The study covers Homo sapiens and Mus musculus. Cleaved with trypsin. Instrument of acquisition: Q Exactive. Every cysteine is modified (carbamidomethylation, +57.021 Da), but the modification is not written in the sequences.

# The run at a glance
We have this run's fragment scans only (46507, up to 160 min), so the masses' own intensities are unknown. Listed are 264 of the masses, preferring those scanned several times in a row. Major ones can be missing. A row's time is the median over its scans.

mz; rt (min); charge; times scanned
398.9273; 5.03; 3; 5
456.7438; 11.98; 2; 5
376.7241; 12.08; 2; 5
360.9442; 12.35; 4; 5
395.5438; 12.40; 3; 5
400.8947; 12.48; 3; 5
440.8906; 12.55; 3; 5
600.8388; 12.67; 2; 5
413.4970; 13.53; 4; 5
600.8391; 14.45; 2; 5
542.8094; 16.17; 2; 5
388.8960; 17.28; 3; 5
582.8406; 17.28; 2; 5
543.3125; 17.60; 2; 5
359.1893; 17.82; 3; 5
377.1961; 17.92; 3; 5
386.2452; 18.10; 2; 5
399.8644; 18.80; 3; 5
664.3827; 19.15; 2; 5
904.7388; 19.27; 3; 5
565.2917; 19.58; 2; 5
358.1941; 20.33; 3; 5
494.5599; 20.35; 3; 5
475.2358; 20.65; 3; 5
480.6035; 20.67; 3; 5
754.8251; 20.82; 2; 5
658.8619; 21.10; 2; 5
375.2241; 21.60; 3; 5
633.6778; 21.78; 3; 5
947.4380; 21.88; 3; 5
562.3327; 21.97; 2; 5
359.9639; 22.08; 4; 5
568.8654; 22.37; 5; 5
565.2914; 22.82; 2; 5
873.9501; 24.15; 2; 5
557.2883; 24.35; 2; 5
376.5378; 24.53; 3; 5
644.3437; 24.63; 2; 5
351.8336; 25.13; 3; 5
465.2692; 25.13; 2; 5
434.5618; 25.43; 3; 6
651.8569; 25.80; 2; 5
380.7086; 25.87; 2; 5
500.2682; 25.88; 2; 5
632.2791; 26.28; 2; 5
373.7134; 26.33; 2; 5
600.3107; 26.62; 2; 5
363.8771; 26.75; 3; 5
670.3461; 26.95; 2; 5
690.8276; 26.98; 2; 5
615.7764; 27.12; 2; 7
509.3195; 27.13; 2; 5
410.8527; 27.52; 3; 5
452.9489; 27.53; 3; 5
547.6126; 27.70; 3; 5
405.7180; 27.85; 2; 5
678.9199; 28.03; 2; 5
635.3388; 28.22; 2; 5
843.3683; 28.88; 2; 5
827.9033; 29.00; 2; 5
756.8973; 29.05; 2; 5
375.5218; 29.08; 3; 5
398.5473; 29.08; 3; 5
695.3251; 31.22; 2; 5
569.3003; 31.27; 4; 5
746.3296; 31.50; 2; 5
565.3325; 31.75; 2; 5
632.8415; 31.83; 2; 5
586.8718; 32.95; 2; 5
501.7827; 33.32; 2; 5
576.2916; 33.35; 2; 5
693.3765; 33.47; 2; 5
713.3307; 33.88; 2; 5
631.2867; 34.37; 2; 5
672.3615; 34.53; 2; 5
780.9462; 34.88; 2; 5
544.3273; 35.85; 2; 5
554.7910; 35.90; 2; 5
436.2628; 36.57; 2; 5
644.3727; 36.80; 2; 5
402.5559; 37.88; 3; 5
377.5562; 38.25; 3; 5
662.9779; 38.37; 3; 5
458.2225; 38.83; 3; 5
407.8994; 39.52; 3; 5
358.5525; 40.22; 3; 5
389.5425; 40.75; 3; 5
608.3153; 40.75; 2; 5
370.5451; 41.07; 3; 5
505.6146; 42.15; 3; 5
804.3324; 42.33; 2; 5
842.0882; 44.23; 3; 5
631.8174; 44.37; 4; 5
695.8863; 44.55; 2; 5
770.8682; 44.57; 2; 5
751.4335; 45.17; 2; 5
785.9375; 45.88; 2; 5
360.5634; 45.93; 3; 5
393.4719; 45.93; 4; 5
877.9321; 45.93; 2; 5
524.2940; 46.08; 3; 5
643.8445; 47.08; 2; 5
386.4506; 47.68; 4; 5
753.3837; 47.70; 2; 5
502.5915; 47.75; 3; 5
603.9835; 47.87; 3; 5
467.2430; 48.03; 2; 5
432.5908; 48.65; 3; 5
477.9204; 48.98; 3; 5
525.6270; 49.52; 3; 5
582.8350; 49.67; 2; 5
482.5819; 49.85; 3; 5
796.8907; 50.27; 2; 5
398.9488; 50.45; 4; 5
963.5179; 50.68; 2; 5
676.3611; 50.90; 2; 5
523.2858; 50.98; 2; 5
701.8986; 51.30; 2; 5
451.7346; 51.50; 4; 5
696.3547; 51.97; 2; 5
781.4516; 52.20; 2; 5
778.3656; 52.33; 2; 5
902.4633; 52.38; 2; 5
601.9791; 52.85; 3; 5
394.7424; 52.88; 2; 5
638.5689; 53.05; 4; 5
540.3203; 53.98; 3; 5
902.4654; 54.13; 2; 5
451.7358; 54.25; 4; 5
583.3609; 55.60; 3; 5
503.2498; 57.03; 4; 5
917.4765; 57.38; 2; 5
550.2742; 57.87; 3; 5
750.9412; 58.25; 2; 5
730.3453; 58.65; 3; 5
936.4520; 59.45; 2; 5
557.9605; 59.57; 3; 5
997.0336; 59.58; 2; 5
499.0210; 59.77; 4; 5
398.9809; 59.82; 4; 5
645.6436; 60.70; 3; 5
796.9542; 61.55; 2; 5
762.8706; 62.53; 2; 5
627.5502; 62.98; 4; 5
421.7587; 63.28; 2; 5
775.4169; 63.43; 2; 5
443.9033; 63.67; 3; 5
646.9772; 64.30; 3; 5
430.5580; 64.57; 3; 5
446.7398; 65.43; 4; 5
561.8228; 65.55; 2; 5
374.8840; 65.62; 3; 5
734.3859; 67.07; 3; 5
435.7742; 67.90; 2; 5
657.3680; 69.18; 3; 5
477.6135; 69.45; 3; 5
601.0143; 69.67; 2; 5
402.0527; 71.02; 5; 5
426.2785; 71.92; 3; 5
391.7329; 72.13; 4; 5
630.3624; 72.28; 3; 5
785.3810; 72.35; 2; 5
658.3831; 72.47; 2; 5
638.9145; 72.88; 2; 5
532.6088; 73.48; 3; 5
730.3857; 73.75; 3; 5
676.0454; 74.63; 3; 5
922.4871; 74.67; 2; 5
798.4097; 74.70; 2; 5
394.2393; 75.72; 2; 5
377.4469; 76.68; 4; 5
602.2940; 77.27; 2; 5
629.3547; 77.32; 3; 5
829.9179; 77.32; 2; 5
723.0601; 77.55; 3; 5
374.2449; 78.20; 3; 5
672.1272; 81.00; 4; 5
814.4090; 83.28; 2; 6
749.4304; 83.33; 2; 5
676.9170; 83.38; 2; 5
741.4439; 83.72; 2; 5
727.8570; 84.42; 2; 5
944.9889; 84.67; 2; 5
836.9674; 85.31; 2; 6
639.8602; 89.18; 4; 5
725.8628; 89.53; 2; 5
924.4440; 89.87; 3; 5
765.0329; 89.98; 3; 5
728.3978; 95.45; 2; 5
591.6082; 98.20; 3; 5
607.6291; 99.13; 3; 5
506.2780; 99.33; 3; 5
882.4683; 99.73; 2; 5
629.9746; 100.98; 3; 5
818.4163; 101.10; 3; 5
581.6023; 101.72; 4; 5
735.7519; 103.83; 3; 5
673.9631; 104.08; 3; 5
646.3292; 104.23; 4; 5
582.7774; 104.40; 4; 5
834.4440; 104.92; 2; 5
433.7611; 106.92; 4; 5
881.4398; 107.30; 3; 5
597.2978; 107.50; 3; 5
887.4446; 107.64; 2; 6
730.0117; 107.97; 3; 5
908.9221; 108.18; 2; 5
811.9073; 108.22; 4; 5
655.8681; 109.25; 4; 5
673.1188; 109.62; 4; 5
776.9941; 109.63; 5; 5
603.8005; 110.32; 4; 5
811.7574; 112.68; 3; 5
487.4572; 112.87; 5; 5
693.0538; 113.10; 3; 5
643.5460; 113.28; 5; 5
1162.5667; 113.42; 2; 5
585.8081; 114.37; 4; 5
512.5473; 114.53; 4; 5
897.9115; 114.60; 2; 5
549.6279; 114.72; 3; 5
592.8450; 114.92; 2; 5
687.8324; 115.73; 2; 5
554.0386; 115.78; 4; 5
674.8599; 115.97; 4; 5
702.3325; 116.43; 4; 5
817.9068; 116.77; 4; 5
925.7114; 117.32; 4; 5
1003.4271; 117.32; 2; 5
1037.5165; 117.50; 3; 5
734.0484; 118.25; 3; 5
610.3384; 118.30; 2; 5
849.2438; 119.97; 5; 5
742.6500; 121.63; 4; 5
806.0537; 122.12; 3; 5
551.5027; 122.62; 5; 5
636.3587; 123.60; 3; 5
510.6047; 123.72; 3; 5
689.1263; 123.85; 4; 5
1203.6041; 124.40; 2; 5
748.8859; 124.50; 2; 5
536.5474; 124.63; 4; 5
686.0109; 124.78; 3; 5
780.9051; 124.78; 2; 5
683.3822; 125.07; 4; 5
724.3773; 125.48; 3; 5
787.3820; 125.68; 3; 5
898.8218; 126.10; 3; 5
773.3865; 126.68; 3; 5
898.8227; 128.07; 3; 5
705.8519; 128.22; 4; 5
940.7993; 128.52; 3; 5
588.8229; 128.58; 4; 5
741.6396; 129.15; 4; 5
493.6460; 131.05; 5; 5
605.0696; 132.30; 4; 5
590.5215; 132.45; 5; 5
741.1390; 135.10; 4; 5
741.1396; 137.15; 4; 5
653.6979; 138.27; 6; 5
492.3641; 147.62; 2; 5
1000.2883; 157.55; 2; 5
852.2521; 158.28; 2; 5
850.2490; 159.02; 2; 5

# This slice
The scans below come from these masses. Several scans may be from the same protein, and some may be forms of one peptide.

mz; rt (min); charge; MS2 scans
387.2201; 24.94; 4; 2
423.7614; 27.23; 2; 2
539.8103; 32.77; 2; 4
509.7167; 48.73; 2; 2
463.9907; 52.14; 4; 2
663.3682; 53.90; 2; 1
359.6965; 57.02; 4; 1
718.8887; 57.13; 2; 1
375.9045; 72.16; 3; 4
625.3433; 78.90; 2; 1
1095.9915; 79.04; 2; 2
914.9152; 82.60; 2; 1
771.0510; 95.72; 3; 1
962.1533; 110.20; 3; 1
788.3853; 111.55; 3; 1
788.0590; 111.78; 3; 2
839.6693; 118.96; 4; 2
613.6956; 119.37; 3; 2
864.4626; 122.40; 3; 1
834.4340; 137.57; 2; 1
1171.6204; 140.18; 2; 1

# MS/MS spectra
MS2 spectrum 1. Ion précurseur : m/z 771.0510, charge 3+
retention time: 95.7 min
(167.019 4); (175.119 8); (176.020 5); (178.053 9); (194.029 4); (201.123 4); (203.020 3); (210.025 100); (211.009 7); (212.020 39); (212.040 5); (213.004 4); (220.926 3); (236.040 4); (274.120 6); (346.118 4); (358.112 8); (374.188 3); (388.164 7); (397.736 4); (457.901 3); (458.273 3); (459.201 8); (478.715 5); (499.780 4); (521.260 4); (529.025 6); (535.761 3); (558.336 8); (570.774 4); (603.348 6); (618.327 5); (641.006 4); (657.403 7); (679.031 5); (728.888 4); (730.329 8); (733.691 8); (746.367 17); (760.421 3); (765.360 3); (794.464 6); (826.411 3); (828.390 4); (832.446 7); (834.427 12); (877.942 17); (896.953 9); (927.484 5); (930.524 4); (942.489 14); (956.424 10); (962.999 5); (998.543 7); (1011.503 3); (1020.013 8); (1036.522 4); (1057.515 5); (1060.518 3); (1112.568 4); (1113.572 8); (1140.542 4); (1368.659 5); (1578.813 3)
ID: AGRMGGEAPELALDPVPQDASTK with an M+1 precursor (fairly confident)
Protein: Apoptosis regulator BAX (BAX, Q07812)
Assigned peaks: b10^2 478.715, y5 521.260, b12^2 570.774, b8 730.329, y7 746.367, y9 942.489, b10 956.424, y10 1057.515, b12 1140.542, b14 1368.659

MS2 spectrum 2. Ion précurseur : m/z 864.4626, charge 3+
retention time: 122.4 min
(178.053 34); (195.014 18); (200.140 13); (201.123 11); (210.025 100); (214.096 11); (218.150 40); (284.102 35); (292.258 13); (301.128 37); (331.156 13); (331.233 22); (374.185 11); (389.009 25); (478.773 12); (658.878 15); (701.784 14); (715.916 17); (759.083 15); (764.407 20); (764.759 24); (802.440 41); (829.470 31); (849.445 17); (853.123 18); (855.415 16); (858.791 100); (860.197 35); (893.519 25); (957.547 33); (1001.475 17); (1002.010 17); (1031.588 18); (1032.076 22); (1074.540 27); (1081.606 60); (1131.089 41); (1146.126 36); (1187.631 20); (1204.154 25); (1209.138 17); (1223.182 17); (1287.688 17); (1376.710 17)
ID: WNETFQKEVIGSRLETTQLLAK (fairly confident)
Protein: Epimerase family protein SDR39U1 (SDR39U1, Q9NRG7)
Assigned peaks: y2-H2O 200.140, y2-NH3 201.123, y2 218.150, b2-NH3 284.102, b2 301.128, y3 331.233, y12^2 658.878, y21^3 802.440, y15^2 829.470, precursor-NH3^3 858.791, y16^2 893.519, y17^2 957.547, b17-NH3^2 1002.010, b18^2 1074.540, y19^2 1081.606, b19^2 1131.089, y20^2 1146.126, b20^2 1187.631

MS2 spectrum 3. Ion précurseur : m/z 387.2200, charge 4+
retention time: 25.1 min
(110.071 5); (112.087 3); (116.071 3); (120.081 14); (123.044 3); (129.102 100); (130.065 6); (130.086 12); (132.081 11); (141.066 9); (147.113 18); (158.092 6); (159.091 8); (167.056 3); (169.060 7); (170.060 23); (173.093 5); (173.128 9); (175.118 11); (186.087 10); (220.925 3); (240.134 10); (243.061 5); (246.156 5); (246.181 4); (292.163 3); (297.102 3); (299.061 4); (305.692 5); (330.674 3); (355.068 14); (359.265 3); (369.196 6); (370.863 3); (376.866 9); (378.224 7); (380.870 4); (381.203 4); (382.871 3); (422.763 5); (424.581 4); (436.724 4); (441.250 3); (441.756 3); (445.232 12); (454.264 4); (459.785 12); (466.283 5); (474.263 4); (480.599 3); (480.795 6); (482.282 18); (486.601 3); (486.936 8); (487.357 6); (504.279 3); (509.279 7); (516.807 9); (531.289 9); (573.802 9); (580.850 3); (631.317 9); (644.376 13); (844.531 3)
ID: ANAEKTSGSNVKIVK (confident)
Protein: ATP synthase F(1) complex subunit epsilon, mitochondrial (ATP5F1E, P56381)
Assigned peaks: y1-H2O 129.102, y1-NH3 130.086, y1 147.113, a2 158.092, b2-NH3 169.060, b2 186.087, y2 246.181, y3 359.265, y8^2 422.763, y13^3 454.264, y9^2 466.283, y4 487.357, y10^2 516.807, y11^2 580.850, y8 844.531

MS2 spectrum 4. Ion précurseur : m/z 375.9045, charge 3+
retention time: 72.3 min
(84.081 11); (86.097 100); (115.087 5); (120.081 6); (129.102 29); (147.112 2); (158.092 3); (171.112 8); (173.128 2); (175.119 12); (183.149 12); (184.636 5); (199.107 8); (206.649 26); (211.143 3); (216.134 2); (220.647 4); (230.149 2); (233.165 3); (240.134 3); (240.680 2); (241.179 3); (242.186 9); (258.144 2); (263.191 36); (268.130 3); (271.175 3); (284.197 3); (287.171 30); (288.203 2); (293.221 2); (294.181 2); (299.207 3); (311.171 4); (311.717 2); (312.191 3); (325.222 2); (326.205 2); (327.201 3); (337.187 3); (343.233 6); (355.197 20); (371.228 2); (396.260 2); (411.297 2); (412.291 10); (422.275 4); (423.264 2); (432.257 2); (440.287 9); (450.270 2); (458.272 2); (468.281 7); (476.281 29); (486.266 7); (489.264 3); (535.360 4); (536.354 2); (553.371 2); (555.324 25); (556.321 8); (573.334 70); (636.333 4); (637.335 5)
ID: IKTPIPTSLR (confident)
Protein: Large ribosomal subunit protein uL14m (MRPL14, Q6P1L8)
Assigned peaks: imm. K-NH3 84.081, imm. L/I 86.097, y1-NH3 158.092, internal TP-CO 171.112, y1 175.119, internal PI-CO 183.149, internal TP 199.107, internal PI 211.143, b4^2 220.647, internal KT 230.149, b2 242.186, y2-NH3 271.175, y5^2 287.171, y2 288.203, internal TPI-H2O 294.181, internal TPI 312.191, b3-H2O 325.222, b3-NH3 326.205, internal KTP 327.201, b3 343.233, a4 412.291, b4-H2O 422.275, b4 440.287, y4-H2O 458.272, y4 476.281, b5-H2O 535.360, b5 553.371, y5-H2O 555.324, y5 573.334

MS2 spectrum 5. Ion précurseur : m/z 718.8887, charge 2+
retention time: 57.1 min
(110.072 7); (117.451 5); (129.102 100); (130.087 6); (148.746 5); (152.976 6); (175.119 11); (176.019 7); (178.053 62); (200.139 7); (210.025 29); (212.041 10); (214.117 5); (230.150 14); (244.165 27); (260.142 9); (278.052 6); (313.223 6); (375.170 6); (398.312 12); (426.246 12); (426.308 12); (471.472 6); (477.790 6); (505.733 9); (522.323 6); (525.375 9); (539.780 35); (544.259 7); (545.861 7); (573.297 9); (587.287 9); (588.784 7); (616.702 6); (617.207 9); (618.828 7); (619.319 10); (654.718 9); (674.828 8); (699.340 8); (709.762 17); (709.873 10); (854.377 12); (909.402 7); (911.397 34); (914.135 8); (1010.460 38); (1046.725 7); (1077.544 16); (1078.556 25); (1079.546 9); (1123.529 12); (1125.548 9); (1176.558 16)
ID: KALIVGHCMPGPR with an M+1 precursor (confident)
Protein: Large ribosomal subunit protein uL14m (MRPL14, Q6P1L8)
Assigned peaks: imm. H 110.072, y1 175.119, b2 200.139, b3 313.223, a4 398.312, y4 426.246, b4 426.308, y9^2 505.733, b5 525.375, precursor-NH3^2 709.873, y7 854.377, y8 911.397, y9 1010.460

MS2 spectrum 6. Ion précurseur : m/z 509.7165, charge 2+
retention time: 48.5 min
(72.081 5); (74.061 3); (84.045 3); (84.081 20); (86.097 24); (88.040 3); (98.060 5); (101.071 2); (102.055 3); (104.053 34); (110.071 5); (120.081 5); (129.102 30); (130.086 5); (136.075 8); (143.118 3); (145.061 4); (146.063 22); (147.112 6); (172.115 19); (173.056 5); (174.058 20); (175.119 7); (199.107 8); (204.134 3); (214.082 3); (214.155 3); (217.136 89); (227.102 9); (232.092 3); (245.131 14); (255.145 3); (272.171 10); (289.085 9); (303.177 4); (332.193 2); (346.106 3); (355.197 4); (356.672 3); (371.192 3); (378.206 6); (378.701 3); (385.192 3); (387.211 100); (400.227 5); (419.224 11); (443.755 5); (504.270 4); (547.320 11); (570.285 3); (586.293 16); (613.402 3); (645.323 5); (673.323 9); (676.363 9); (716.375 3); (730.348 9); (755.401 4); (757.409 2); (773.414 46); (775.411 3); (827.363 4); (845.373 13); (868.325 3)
ID: [Acetyl]-MDGSGEQPR (confident)
Protein: Apoptosis regulator BAX (BAX, Q07812)
Assigned peaks: imm. E-H2O 84.045, imm. D 88.040, imm. Q 101.071, imm. E 102.055, imm. M 104.053, a1 146.063, b1 174.058, y1 175.119, y2-NH3 255.145, y2 272.171, b2 289.085, b3 346.106, y7-H2O^2 356.672, y3 400.227, y5 586.293, y6 673.323, y7 730.348, y8-H2O 827.363, y8 845.373

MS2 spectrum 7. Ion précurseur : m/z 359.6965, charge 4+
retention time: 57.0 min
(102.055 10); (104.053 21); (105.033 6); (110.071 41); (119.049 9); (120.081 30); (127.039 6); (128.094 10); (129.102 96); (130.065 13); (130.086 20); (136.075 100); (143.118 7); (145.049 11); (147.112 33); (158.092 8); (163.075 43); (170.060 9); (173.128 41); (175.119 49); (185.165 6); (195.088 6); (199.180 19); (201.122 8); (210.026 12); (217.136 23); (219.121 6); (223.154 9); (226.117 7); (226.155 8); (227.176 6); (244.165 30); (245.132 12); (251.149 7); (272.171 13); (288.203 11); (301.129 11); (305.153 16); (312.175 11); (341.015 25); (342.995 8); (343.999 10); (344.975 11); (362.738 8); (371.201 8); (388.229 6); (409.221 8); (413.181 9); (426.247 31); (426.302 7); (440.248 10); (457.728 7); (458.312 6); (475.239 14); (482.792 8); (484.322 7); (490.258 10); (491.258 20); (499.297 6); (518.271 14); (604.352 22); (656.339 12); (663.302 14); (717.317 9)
ID: KALIVGHCMPGPR (confident)
Protein: Large ribosomal subunit protein uL14m (MRPL14, Q6P1L8)
Assigned peaks: imm. M 104.053, imm. H 110.071, y1-NH3 158.092, y1 175.119, y2 272.171, y4-NH3 409.221, y4 426.247, b4 426.302, b8^2 440.248, y6 717.317

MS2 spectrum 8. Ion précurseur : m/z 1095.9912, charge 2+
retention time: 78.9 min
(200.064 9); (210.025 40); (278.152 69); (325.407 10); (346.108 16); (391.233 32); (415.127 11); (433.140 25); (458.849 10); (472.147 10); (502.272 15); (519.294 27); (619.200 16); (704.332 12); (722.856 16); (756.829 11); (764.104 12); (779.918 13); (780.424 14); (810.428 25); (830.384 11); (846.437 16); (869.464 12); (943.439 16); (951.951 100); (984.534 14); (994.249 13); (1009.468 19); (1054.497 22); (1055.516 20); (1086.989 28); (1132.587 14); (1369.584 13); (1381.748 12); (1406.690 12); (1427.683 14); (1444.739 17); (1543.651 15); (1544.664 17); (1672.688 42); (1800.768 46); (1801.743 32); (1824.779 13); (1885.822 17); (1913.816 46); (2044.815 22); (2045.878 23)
ID: [Acetyl]-MDGSGEQPRGGGPTSSEQIMK (confident)
Protein: Apoptosis regulator BAX (BAX, Q07812)
Assigned peaks: y2 278.152, b3 346.108, y3 391.233, b4-H2O 415.127, b4 433.140, b5-H2O 472.147, y4-NH3 502.272, y4 519.294, b6 619.200, y14^2 722.856, y19-NH3^2 943.439, y19^2 951.951, y20^2 1009.468, precursor-H2O^2 1086.989, b14 1369.584, y14-NH3 1427.683, y14 1444.739, b16 1543.651, b16 13C 1544.664, b17 1672.688, b18 1800.768, b19 1913.816

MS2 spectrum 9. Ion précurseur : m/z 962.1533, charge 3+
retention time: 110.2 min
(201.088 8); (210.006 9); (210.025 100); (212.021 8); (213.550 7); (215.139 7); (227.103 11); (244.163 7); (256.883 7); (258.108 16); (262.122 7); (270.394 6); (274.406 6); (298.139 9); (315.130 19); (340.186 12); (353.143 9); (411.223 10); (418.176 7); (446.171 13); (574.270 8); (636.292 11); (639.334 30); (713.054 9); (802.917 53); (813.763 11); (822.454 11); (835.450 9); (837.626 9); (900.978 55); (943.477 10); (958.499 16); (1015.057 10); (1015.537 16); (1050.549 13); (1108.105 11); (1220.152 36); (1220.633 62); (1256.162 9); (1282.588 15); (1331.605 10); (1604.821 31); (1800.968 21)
ID: MGGEAPELALDPVPQDASTKKLSECLK (tentative)
Protein: Apoptosis regulator BAX (BAX, Q07812), if the peptide is right
Assigned peaks: internal GEA 258.108, internal EAP 298.139, internal QDA 315.130, internal PEL 340.186, internal APEL 411.223, a5 418.176, b5 446.171, y5 636.292, internal PELALD 639.334, y14^2 802.917, y16^2 900.978, y17^2 958.499, y19^2 1050.549, y22^2 1220.152, y14 1604.821, y16 1800.968

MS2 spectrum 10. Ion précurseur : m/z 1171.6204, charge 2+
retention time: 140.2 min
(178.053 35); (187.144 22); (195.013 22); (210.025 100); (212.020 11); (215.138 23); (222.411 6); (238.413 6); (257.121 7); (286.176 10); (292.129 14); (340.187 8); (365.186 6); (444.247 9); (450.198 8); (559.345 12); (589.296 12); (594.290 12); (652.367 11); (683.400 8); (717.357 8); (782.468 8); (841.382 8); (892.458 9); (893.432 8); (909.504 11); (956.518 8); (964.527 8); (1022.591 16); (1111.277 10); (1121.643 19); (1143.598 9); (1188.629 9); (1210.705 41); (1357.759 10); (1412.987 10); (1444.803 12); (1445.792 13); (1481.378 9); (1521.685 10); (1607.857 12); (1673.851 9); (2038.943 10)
ID: TLATGYQYSFPELGAALKEIVA (fairly confident)
Protein: Epimerase family protein SDR39U1 (SDR39U1, Q9NRG7)
Assigned peaks: a2 187.144, b2 215.138, b3 286.176, internal PEL 340.187, b5 444.247, internal TGYQ 450.198, y5 559.345, b6-H2O 589.296, b7-H2O 717.357, y12 1210.705, y13 1357.759, y14 1444.803, y15 1607.857

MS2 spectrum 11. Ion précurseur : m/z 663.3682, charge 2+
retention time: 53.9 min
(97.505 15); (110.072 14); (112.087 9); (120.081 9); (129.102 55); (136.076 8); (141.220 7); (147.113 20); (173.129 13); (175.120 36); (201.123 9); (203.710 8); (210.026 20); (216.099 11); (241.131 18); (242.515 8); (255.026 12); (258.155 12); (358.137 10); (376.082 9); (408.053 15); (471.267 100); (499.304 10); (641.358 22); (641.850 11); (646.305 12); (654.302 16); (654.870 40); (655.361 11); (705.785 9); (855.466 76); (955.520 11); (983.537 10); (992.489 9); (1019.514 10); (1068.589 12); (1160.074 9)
ID: TRLQLQDAGPAR (fairly confident)
Protein: Mitochondrial basic amino acids transporter (SLC25A29, Q8N8R3)
Assigned peaks: imm. R-NH3 112.087, y1 175.120, b2-NH3 241.131, b2 258.155, y5 471.267, b4 499.304, b7 855.466, b9 983.537, y10 1068.589

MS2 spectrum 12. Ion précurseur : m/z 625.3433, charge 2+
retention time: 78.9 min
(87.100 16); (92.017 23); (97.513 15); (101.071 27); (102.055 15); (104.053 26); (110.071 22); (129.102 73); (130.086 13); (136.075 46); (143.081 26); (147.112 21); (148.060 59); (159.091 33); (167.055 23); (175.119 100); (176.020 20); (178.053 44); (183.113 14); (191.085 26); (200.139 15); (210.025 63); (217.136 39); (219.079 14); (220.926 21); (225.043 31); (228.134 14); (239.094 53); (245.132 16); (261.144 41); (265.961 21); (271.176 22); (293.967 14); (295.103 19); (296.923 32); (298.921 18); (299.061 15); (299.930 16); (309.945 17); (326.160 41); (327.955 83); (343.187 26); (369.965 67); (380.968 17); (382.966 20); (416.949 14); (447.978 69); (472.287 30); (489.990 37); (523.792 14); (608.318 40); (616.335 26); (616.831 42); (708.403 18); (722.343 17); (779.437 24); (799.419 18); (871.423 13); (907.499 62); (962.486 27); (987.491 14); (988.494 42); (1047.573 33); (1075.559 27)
ID: WRQAGLSYIR (confident)
Protein: ATP synthase F(1) complex subunit epsilon, mitochondrial (ATP5F1E, P56381) (or a close relative)
Assigned peaks: imm. Q 101.071, imm. Y 136.075, imm. W 159.091, y1 175.119, y2-NH3 271.176, b2-NH3 326.160, b2 343.187, y9-NH3^2 523.792, precursor-H2O^2 616.335, precursor-NH3^2 616.831, y6 708.403, y7 779.437, b7 799.419, y8 907.499, b8 962.486, a9 1047.573, b9 1075.559

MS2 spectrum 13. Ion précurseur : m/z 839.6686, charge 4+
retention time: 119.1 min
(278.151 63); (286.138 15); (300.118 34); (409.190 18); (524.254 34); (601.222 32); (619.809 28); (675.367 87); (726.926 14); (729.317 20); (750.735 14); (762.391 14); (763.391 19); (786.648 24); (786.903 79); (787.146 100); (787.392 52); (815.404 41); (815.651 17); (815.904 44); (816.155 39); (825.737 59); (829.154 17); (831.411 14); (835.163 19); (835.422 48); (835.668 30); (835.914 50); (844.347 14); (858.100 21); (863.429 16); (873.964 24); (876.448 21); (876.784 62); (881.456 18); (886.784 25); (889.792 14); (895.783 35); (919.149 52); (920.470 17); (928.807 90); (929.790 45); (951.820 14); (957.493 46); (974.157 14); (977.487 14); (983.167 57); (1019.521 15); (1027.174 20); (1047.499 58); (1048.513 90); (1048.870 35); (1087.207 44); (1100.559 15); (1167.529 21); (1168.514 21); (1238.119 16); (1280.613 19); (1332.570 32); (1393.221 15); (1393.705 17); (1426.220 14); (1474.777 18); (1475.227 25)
ID: PDSWDKDVYPEPPRRTPVQPNPIVYMMK (confident)
Protein: NADH dehydrogenase [ubiquinone] 1 beta subcomplex subunit 10 (NDUFB10, O96000)
Assigned peaks: y2 278.151, b3 300.118, y3 409.190, b5 601.222, y17^3 675.367, b6 729.317, y19^3 750.735, y26^4 786.648, y26^4 13C 786.903, y27^4 815.404, y27^4 13C 815.651, y27^4 13C2 815.904, y27^4 13C3 816.155, b21^3 825.737, precursor-H2O^4 835.163, precursor-NH3^4 835.422, precursor-NH3^4 13C 835.668, precursor-NH3^4 13C2 835.914, b7 844.347, b22^3 858.100, y22^3 876.448, y22^3 13C 876.784, y7 881.456, b23^3 895.783, y23^3 919.149, b24^3 928.807, y24^3 957.493, b25^3 983.167, y25^3 1019.521, y26^3 1048.513, b21^2 1238.119, b11 1332.570

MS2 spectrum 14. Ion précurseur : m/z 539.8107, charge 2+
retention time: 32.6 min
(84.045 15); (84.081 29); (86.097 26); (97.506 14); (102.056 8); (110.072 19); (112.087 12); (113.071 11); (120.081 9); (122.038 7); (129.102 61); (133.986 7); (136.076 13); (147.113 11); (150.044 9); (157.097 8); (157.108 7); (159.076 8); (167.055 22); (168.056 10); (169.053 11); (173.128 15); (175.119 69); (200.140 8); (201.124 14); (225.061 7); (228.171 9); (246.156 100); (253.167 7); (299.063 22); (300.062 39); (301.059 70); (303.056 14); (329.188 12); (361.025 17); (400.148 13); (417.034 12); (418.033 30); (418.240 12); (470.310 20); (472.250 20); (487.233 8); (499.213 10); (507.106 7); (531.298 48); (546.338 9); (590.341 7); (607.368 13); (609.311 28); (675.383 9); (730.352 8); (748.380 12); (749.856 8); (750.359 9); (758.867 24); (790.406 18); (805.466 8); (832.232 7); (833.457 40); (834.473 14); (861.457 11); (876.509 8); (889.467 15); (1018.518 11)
ID: SLLRHPEAR (confident)
Protein: 2-oxoglutarate dehydrogenase complex component E1 (OGDH, Q02218)
Assigned peaks: imm. E-H2O 84.045, imm. L/I 86.097, imm. E 102.056, imm. H 110.072, imm. R-NH3 112.087, y1-H2O 157.108, a2 173.128, y1 175.119, b2 201.124, y2 246.156, b4 470.310, y4 472.250, precursor-NH3^2 531.298, b5-NH3 590.341, b5 607.368, y5 609.311, y6-NH3 748.380, a7 805.466, b7 833.457

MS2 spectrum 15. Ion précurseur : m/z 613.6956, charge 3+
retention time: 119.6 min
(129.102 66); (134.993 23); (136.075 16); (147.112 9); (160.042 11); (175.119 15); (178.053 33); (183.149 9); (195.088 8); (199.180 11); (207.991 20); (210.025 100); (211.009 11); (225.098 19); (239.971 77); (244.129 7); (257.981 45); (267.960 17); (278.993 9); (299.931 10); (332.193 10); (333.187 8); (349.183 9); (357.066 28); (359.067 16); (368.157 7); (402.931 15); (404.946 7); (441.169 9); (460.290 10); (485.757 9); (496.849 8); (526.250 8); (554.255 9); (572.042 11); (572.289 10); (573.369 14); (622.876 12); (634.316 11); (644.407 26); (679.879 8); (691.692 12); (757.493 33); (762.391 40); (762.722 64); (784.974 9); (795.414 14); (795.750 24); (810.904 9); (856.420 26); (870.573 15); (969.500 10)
ID: N[Deamidated]GVGKVGDQILLAIKGQK (leaning) / NGVGKVGDQ[Deamidated]ILLAIKGQK (doubtful)
The fragments leave the site open.
Protein: Large ribosomal subunit protein uL14m (MRPL14, Q6P1L8)
Assigned peaks for the first candidate: y1-H2O 129.102, y1 147.112, a3 244.129, y3 332.193, y4 460.290, y5 573.369, y6 644.407, y7 757.493, b9 856.420, y8 870.573, b10 969.500

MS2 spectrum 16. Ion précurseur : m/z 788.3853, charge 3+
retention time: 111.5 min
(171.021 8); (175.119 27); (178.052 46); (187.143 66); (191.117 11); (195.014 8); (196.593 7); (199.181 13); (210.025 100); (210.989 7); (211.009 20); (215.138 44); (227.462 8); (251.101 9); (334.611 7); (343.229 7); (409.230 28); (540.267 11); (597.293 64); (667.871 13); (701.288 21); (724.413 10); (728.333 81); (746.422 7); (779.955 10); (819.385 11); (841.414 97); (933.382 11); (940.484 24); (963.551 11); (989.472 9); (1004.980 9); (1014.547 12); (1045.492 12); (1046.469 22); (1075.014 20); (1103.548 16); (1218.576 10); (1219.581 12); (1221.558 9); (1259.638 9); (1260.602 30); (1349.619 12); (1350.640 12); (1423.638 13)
ID: TIIDKSSEN[Deamidated]GVDYVIMGMPHR (fairly confident)
Protein: 2-oxoglutarate dehydrogenase complex component E1 (OGDH, Q02218)
Assigned peaks: y1 175.119, a2 187.143, b2 215.138, y3 409.230, y4 540.267, y5 597.293, y6 728.333, y7 841.414, y8 940.484, b9 989.472, y19^2 1075.014, y9 1103.548, y10 1218.576, y10 13C 1219.581, b12 1260.602

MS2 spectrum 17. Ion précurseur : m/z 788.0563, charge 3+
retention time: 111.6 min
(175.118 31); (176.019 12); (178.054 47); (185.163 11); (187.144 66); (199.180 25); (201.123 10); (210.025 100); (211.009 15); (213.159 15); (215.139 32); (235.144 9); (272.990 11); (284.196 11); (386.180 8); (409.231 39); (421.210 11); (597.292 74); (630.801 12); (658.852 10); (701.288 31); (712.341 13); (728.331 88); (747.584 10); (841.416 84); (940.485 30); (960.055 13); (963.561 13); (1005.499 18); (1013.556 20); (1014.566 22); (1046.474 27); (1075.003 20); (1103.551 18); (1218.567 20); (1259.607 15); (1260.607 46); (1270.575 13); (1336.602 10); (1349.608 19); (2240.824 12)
Relative to scan 16, the neutral mass is about 0.99 Da lighter. The peaks in common include that scan's y1, y3, y5, y6, y7, y8, y9 and y10. Moved by the same mass: scan 16's b12 to 1259.607.
ID: TIIDKSSENGVDYVIMGMPHR (fairly confident)
Protein: 2-oxoglutarate dehydrogenase complex component E1 (OGDH, Q02218)
Assigned peaks: y1 175.118, internal VI-CO 185.163, a2 187.144, internal VI 213.159, b2 215.139, y3 409.231, y7^2 421.210, y5 597.292, y6 728.331, y7 841.416, y8 940.485, y9 1103.551, y10 1218.567, b12 1259.607

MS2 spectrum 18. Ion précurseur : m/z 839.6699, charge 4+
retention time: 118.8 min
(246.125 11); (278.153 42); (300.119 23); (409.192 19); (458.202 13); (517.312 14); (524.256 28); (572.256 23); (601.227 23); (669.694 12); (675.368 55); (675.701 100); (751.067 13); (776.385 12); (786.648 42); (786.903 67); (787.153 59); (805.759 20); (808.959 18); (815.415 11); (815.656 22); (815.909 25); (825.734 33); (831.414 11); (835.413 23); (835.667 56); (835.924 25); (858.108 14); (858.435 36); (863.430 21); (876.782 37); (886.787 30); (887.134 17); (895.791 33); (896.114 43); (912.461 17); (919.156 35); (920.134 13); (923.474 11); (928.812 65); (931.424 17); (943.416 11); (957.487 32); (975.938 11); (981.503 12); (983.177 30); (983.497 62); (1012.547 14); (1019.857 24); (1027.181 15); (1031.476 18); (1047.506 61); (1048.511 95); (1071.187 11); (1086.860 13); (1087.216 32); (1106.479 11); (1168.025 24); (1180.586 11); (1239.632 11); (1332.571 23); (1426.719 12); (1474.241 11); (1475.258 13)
The same precursor as scan 13 and at about the same time. Recurring here: that scan's b24^3, b25^3, y2, y3, y17^3, y23^3, y24^3 and y26^4.
ID: PDSWDKDVYPEPPRRTPVQPNPIVYMMK (fairly confident)
Protein: NADH dehydrogenase [ubiquinone] 1 beta subcomplex subunit 10 (NDUFB10, O96000)
Assigned peaks: y2 278.153, b3 300.119, y3 409.192, y4 572.256, b5 601.227, y17^3 675.368, y17^3 13C 675.701, y26^4 786.648, y26^4 13C 786.903, y26^4 13C2 787.153, b21^3 825.734, precursor-NH3^4 835.413, precursor-NH3^4 13C 835.667, precursor-NH3^4 13C2 835.924, b22^3 858.108, b22^3 13C 858.435, b23^3 895.791, y23^3 919.156, b24^3 928.812, b8 943.416, y24^3 957.487, b25^3 983.177, y17^2 1012.547, y27^3 1086.860, b9 1106.479, b11 1332.571, y24-H2O^2 1426.719, b25^2 1474.241

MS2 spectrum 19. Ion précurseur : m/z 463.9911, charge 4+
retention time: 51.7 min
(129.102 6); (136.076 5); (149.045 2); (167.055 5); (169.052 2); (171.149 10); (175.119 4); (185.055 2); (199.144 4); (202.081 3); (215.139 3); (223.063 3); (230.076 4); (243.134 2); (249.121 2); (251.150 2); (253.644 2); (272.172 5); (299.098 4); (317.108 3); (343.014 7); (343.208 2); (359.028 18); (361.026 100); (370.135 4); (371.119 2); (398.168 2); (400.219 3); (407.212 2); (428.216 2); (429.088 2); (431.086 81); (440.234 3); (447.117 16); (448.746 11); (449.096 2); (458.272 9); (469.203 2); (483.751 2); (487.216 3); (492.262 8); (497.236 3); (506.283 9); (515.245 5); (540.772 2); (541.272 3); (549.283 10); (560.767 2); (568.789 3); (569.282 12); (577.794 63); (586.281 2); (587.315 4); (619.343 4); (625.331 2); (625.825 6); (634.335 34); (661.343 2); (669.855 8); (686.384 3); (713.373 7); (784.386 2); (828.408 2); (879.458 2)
ID: VVDNSALGNSPYHRAPR (confident)
Protein: Large ribosomal subunit protein uL14m (MRPL14, Q6P1L8)
Assigned peaks: imm. Y 136.076, a2 171.149, y1 175.119, b2 199.144, internal NS 202.081, internal DN 230.076, y2 272.172, internal DNS-H2O 299.098, internal DNS 317.108, y3 343.208, y6^2 400.219, b4 428.216, y7-NH3^2 440.234, y7^2 448.746, y8-NH3^2 483.751, y8^2 492.262, b5-H2O 497.236, b5 515.245, y9-NH3^2 540.772, y9-NH3^2 13C 541.272, y9^2 549.283, y10-H2O^2 568.789, y10-NH3^2 569.282, y10^2 577.794, b6 586.281, y5-NH3 619.343, y11-H2O^2 625.331, y11-NH3^2 625.825, y11^2 634.335, y12-NH3^2 661.343, y12^2 669.855, y13^2 713.373, y7-NH3 879.458

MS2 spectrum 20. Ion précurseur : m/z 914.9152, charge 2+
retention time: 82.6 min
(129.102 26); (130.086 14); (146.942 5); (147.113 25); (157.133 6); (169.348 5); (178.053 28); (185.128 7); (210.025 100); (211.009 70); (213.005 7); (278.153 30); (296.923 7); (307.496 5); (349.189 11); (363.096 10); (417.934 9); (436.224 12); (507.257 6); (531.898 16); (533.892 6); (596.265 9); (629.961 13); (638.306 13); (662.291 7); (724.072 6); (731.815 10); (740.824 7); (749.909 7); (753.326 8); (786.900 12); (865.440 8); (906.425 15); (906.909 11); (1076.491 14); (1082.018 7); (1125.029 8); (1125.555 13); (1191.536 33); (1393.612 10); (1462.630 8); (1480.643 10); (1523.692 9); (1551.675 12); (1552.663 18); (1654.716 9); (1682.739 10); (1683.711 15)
ID: LAEQAERYDDMASAMK (confident)
Protein: 14-3-3 protein eta (YWHAH, Q04917)
Assigned peaks: y1-H2O 129.102, y1-NH3 130.086, y1 147.113, a2 157.133, b2 185.128, y2 278.153, y3 349.189, y4 436.224, y5 507.257, b10^2 596.265, y6 638.306, b13-H2O^2 731.815, b13^2 740.824, y7 753.326, b9 1076.491, b10 1191.536, b12 1393.612, b13-H2O 1462.630, b13 1480.643, b14 1551.675, a15 1654.716, b15 1682.739

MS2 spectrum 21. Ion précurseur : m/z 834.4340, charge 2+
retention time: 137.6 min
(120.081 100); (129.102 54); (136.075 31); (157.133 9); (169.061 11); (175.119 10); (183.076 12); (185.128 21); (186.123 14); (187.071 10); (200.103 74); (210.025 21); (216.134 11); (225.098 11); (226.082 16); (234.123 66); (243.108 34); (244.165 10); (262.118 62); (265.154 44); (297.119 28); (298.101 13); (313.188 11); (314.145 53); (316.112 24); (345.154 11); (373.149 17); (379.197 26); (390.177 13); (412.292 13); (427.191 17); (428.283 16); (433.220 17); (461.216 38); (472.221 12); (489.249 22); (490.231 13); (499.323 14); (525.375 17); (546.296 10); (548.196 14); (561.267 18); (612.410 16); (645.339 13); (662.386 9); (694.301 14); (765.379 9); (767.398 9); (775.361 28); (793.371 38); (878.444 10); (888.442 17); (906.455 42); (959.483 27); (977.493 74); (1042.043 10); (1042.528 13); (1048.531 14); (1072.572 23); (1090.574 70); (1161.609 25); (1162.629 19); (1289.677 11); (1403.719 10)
ID: EGEYSKVLAIAQNFV (confident)
Protein: Large ribosomal subunit protein uL14m (MRPL14, Q6P1L8)
Assigned peaks: imm. F 120.081, imm. Y 136.075, internal LA-CO 157.133, b2-H2O 169.061, internal LA 185.128, b2 187.071, internal AQ 200.103, internal SK 216.134, internal NF-CO 234.123, internal QN 243.108, internal NF 262.118, y2 265.154, b3-H2O 298.101, internal IAQ 313.188, internal AQN 314.145, b3 316.112, y3 379.197, internal QNF 390.177, internal KVLA 412.292, internal SKVL 428.283, internal AQNF 461.216, b9^2 489.249, y4-NH3 490.231, b5-H2O 548.196, y5-NH3 561.267, b12^2 645.339, b6 694.301, a7 765.379, b7-H2O 775.361, b7 793.371, b8-H2O 888.442, b8 906.455, b9-H2O 959.483, b9 977.493, b10-H2O 1072.572, b10 1090.574, b11 1161.609, b12 1289.677, b13 1403.719

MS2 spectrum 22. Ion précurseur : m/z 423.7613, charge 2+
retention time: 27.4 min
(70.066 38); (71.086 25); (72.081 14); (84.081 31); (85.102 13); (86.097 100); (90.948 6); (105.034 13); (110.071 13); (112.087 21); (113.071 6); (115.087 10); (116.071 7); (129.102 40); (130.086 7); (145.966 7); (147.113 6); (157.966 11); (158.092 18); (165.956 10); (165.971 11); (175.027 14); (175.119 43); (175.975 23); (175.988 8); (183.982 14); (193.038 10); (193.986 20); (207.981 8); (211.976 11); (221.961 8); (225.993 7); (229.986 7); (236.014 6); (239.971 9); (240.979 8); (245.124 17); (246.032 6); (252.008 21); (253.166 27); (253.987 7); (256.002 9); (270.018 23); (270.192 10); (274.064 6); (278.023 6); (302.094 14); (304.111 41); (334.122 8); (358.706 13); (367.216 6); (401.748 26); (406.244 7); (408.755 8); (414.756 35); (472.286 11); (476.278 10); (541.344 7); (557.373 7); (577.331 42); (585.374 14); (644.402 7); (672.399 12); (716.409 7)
ID: LRTTISR (confident)
Protein: 2-oxoglutarate dehydrogenase complex component E1 (OGDH, Q02218)
Assigned peaks: imm. L/I 86.097, imm. R-NH3 112.087, y1-NH3 158.092, y1 175.119, y2-NH3 245.124, b2-NH3 253.166, b2 270.192, y6-NH3^2 358.706, y6^2 367.216, precursor-H2O^2 414.756, b4 472.286, y4 476.278, a5 557.373, y5 577.331, b5 585.374, b6 672.399, y6-NH3 716.409

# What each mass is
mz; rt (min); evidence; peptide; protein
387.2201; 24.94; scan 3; ANAEKTSGSNVKIVK; ATP5F1E
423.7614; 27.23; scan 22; LRTTISR; OGDH
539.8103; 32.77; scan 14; SLLRHPEAR; OGDH
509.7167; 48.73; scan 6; [Acetyl]-MDGSGEQPR; BAX
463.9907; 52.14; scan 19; VVDNSALGNSPYHRAPR; MRPL14
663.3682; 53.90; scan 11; TRLQLQDAGPAR; SLC25A29
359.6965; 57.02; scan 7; KALIVGHCMPGPR; MRPL14
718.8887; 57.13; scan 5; KALIVGHCMPGPR with an M+1 precursor; MRPL14
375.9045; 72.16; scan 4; IKTPIPTSLR; MRPL14
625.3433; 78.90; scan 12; WRQAGLSYIR; ATP5F1E (or a close relative)
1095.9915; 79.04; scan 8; [Acetyl]-MDGSGEQPRGGGPTSSEQIMK; BAX
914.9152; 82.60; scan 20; LAEQAERYDDMASAMK; YWHAH
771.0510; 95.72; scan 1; AGRMGGEAPELALDPVPQDASTK with an M+1 precursor; BAX
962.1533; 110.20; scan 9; MGGEAPELALDPVPQDASTKKLSECLK (uncertain); BAX, if the peptide is right
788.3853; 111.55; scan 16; TIIDKSSEN[Deamidated]GVDYVIMGMPHR; OGDH
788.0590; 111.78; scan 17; TIIDKSSENGVDYVIMGMPHR; OGDH
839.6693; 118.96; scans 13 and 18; PDSWDKDVYPEPPRRTPVQPNPIVYMMK; NDUFB10
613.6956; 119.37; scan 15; N[Deamidated]GVGKVGDQILLAIKGQK (site uncertain); MRPL14
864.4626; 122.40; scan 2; WNETFQKEVIGSRLETTQLLAK; SDR39U1
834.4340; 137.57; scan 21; EGEYSKVLAIAQNFV; MRPL14
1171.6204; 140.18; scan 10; TLATGYQYSFPELGAALKEIVA; SDR39U1

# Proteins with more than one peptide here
- Scans 1, 6 and 8: 3 peptides of Apoptosis regulator BAX (BAX, Q07812). These scans cover residues 1-21 and 35-57 of its 192 residues. Scan 9 may belong here too.
- Scans 2 and 10: 2 peptides of Epimerase family protein SDR39U1 (SDR39U1, Q9NRG7). These scans cover residues 70-91 and 272-293 of its 293 residues.
- Scans 3 and 12: 2 peptides of ATP synthase F(1) complex subunit epsilon, mitochondrial (ATP5F1E, P56381). These scans cover residues 5-14 and 33-47 of its 51 residues. 1 of the peptides could also come from a close relative.
- Scans 4, 5, 7, 15, 19 and 21: 5 peptides of Large ribosomal subunit protein uL14m (MRPL14, Q6P1L8). These scans cover residues 40-56, 64-81, 83-95, 119-128 and 131-145 of its 145 residues.
- Scans 14, 16, 17 and 22: 3 peptides of 2-oxoglutarate dehydrogenase complex component E1 (OGDH, Q02218). These scans cover residues 292-312, 861-869 and 973-979 of its 1023 residues.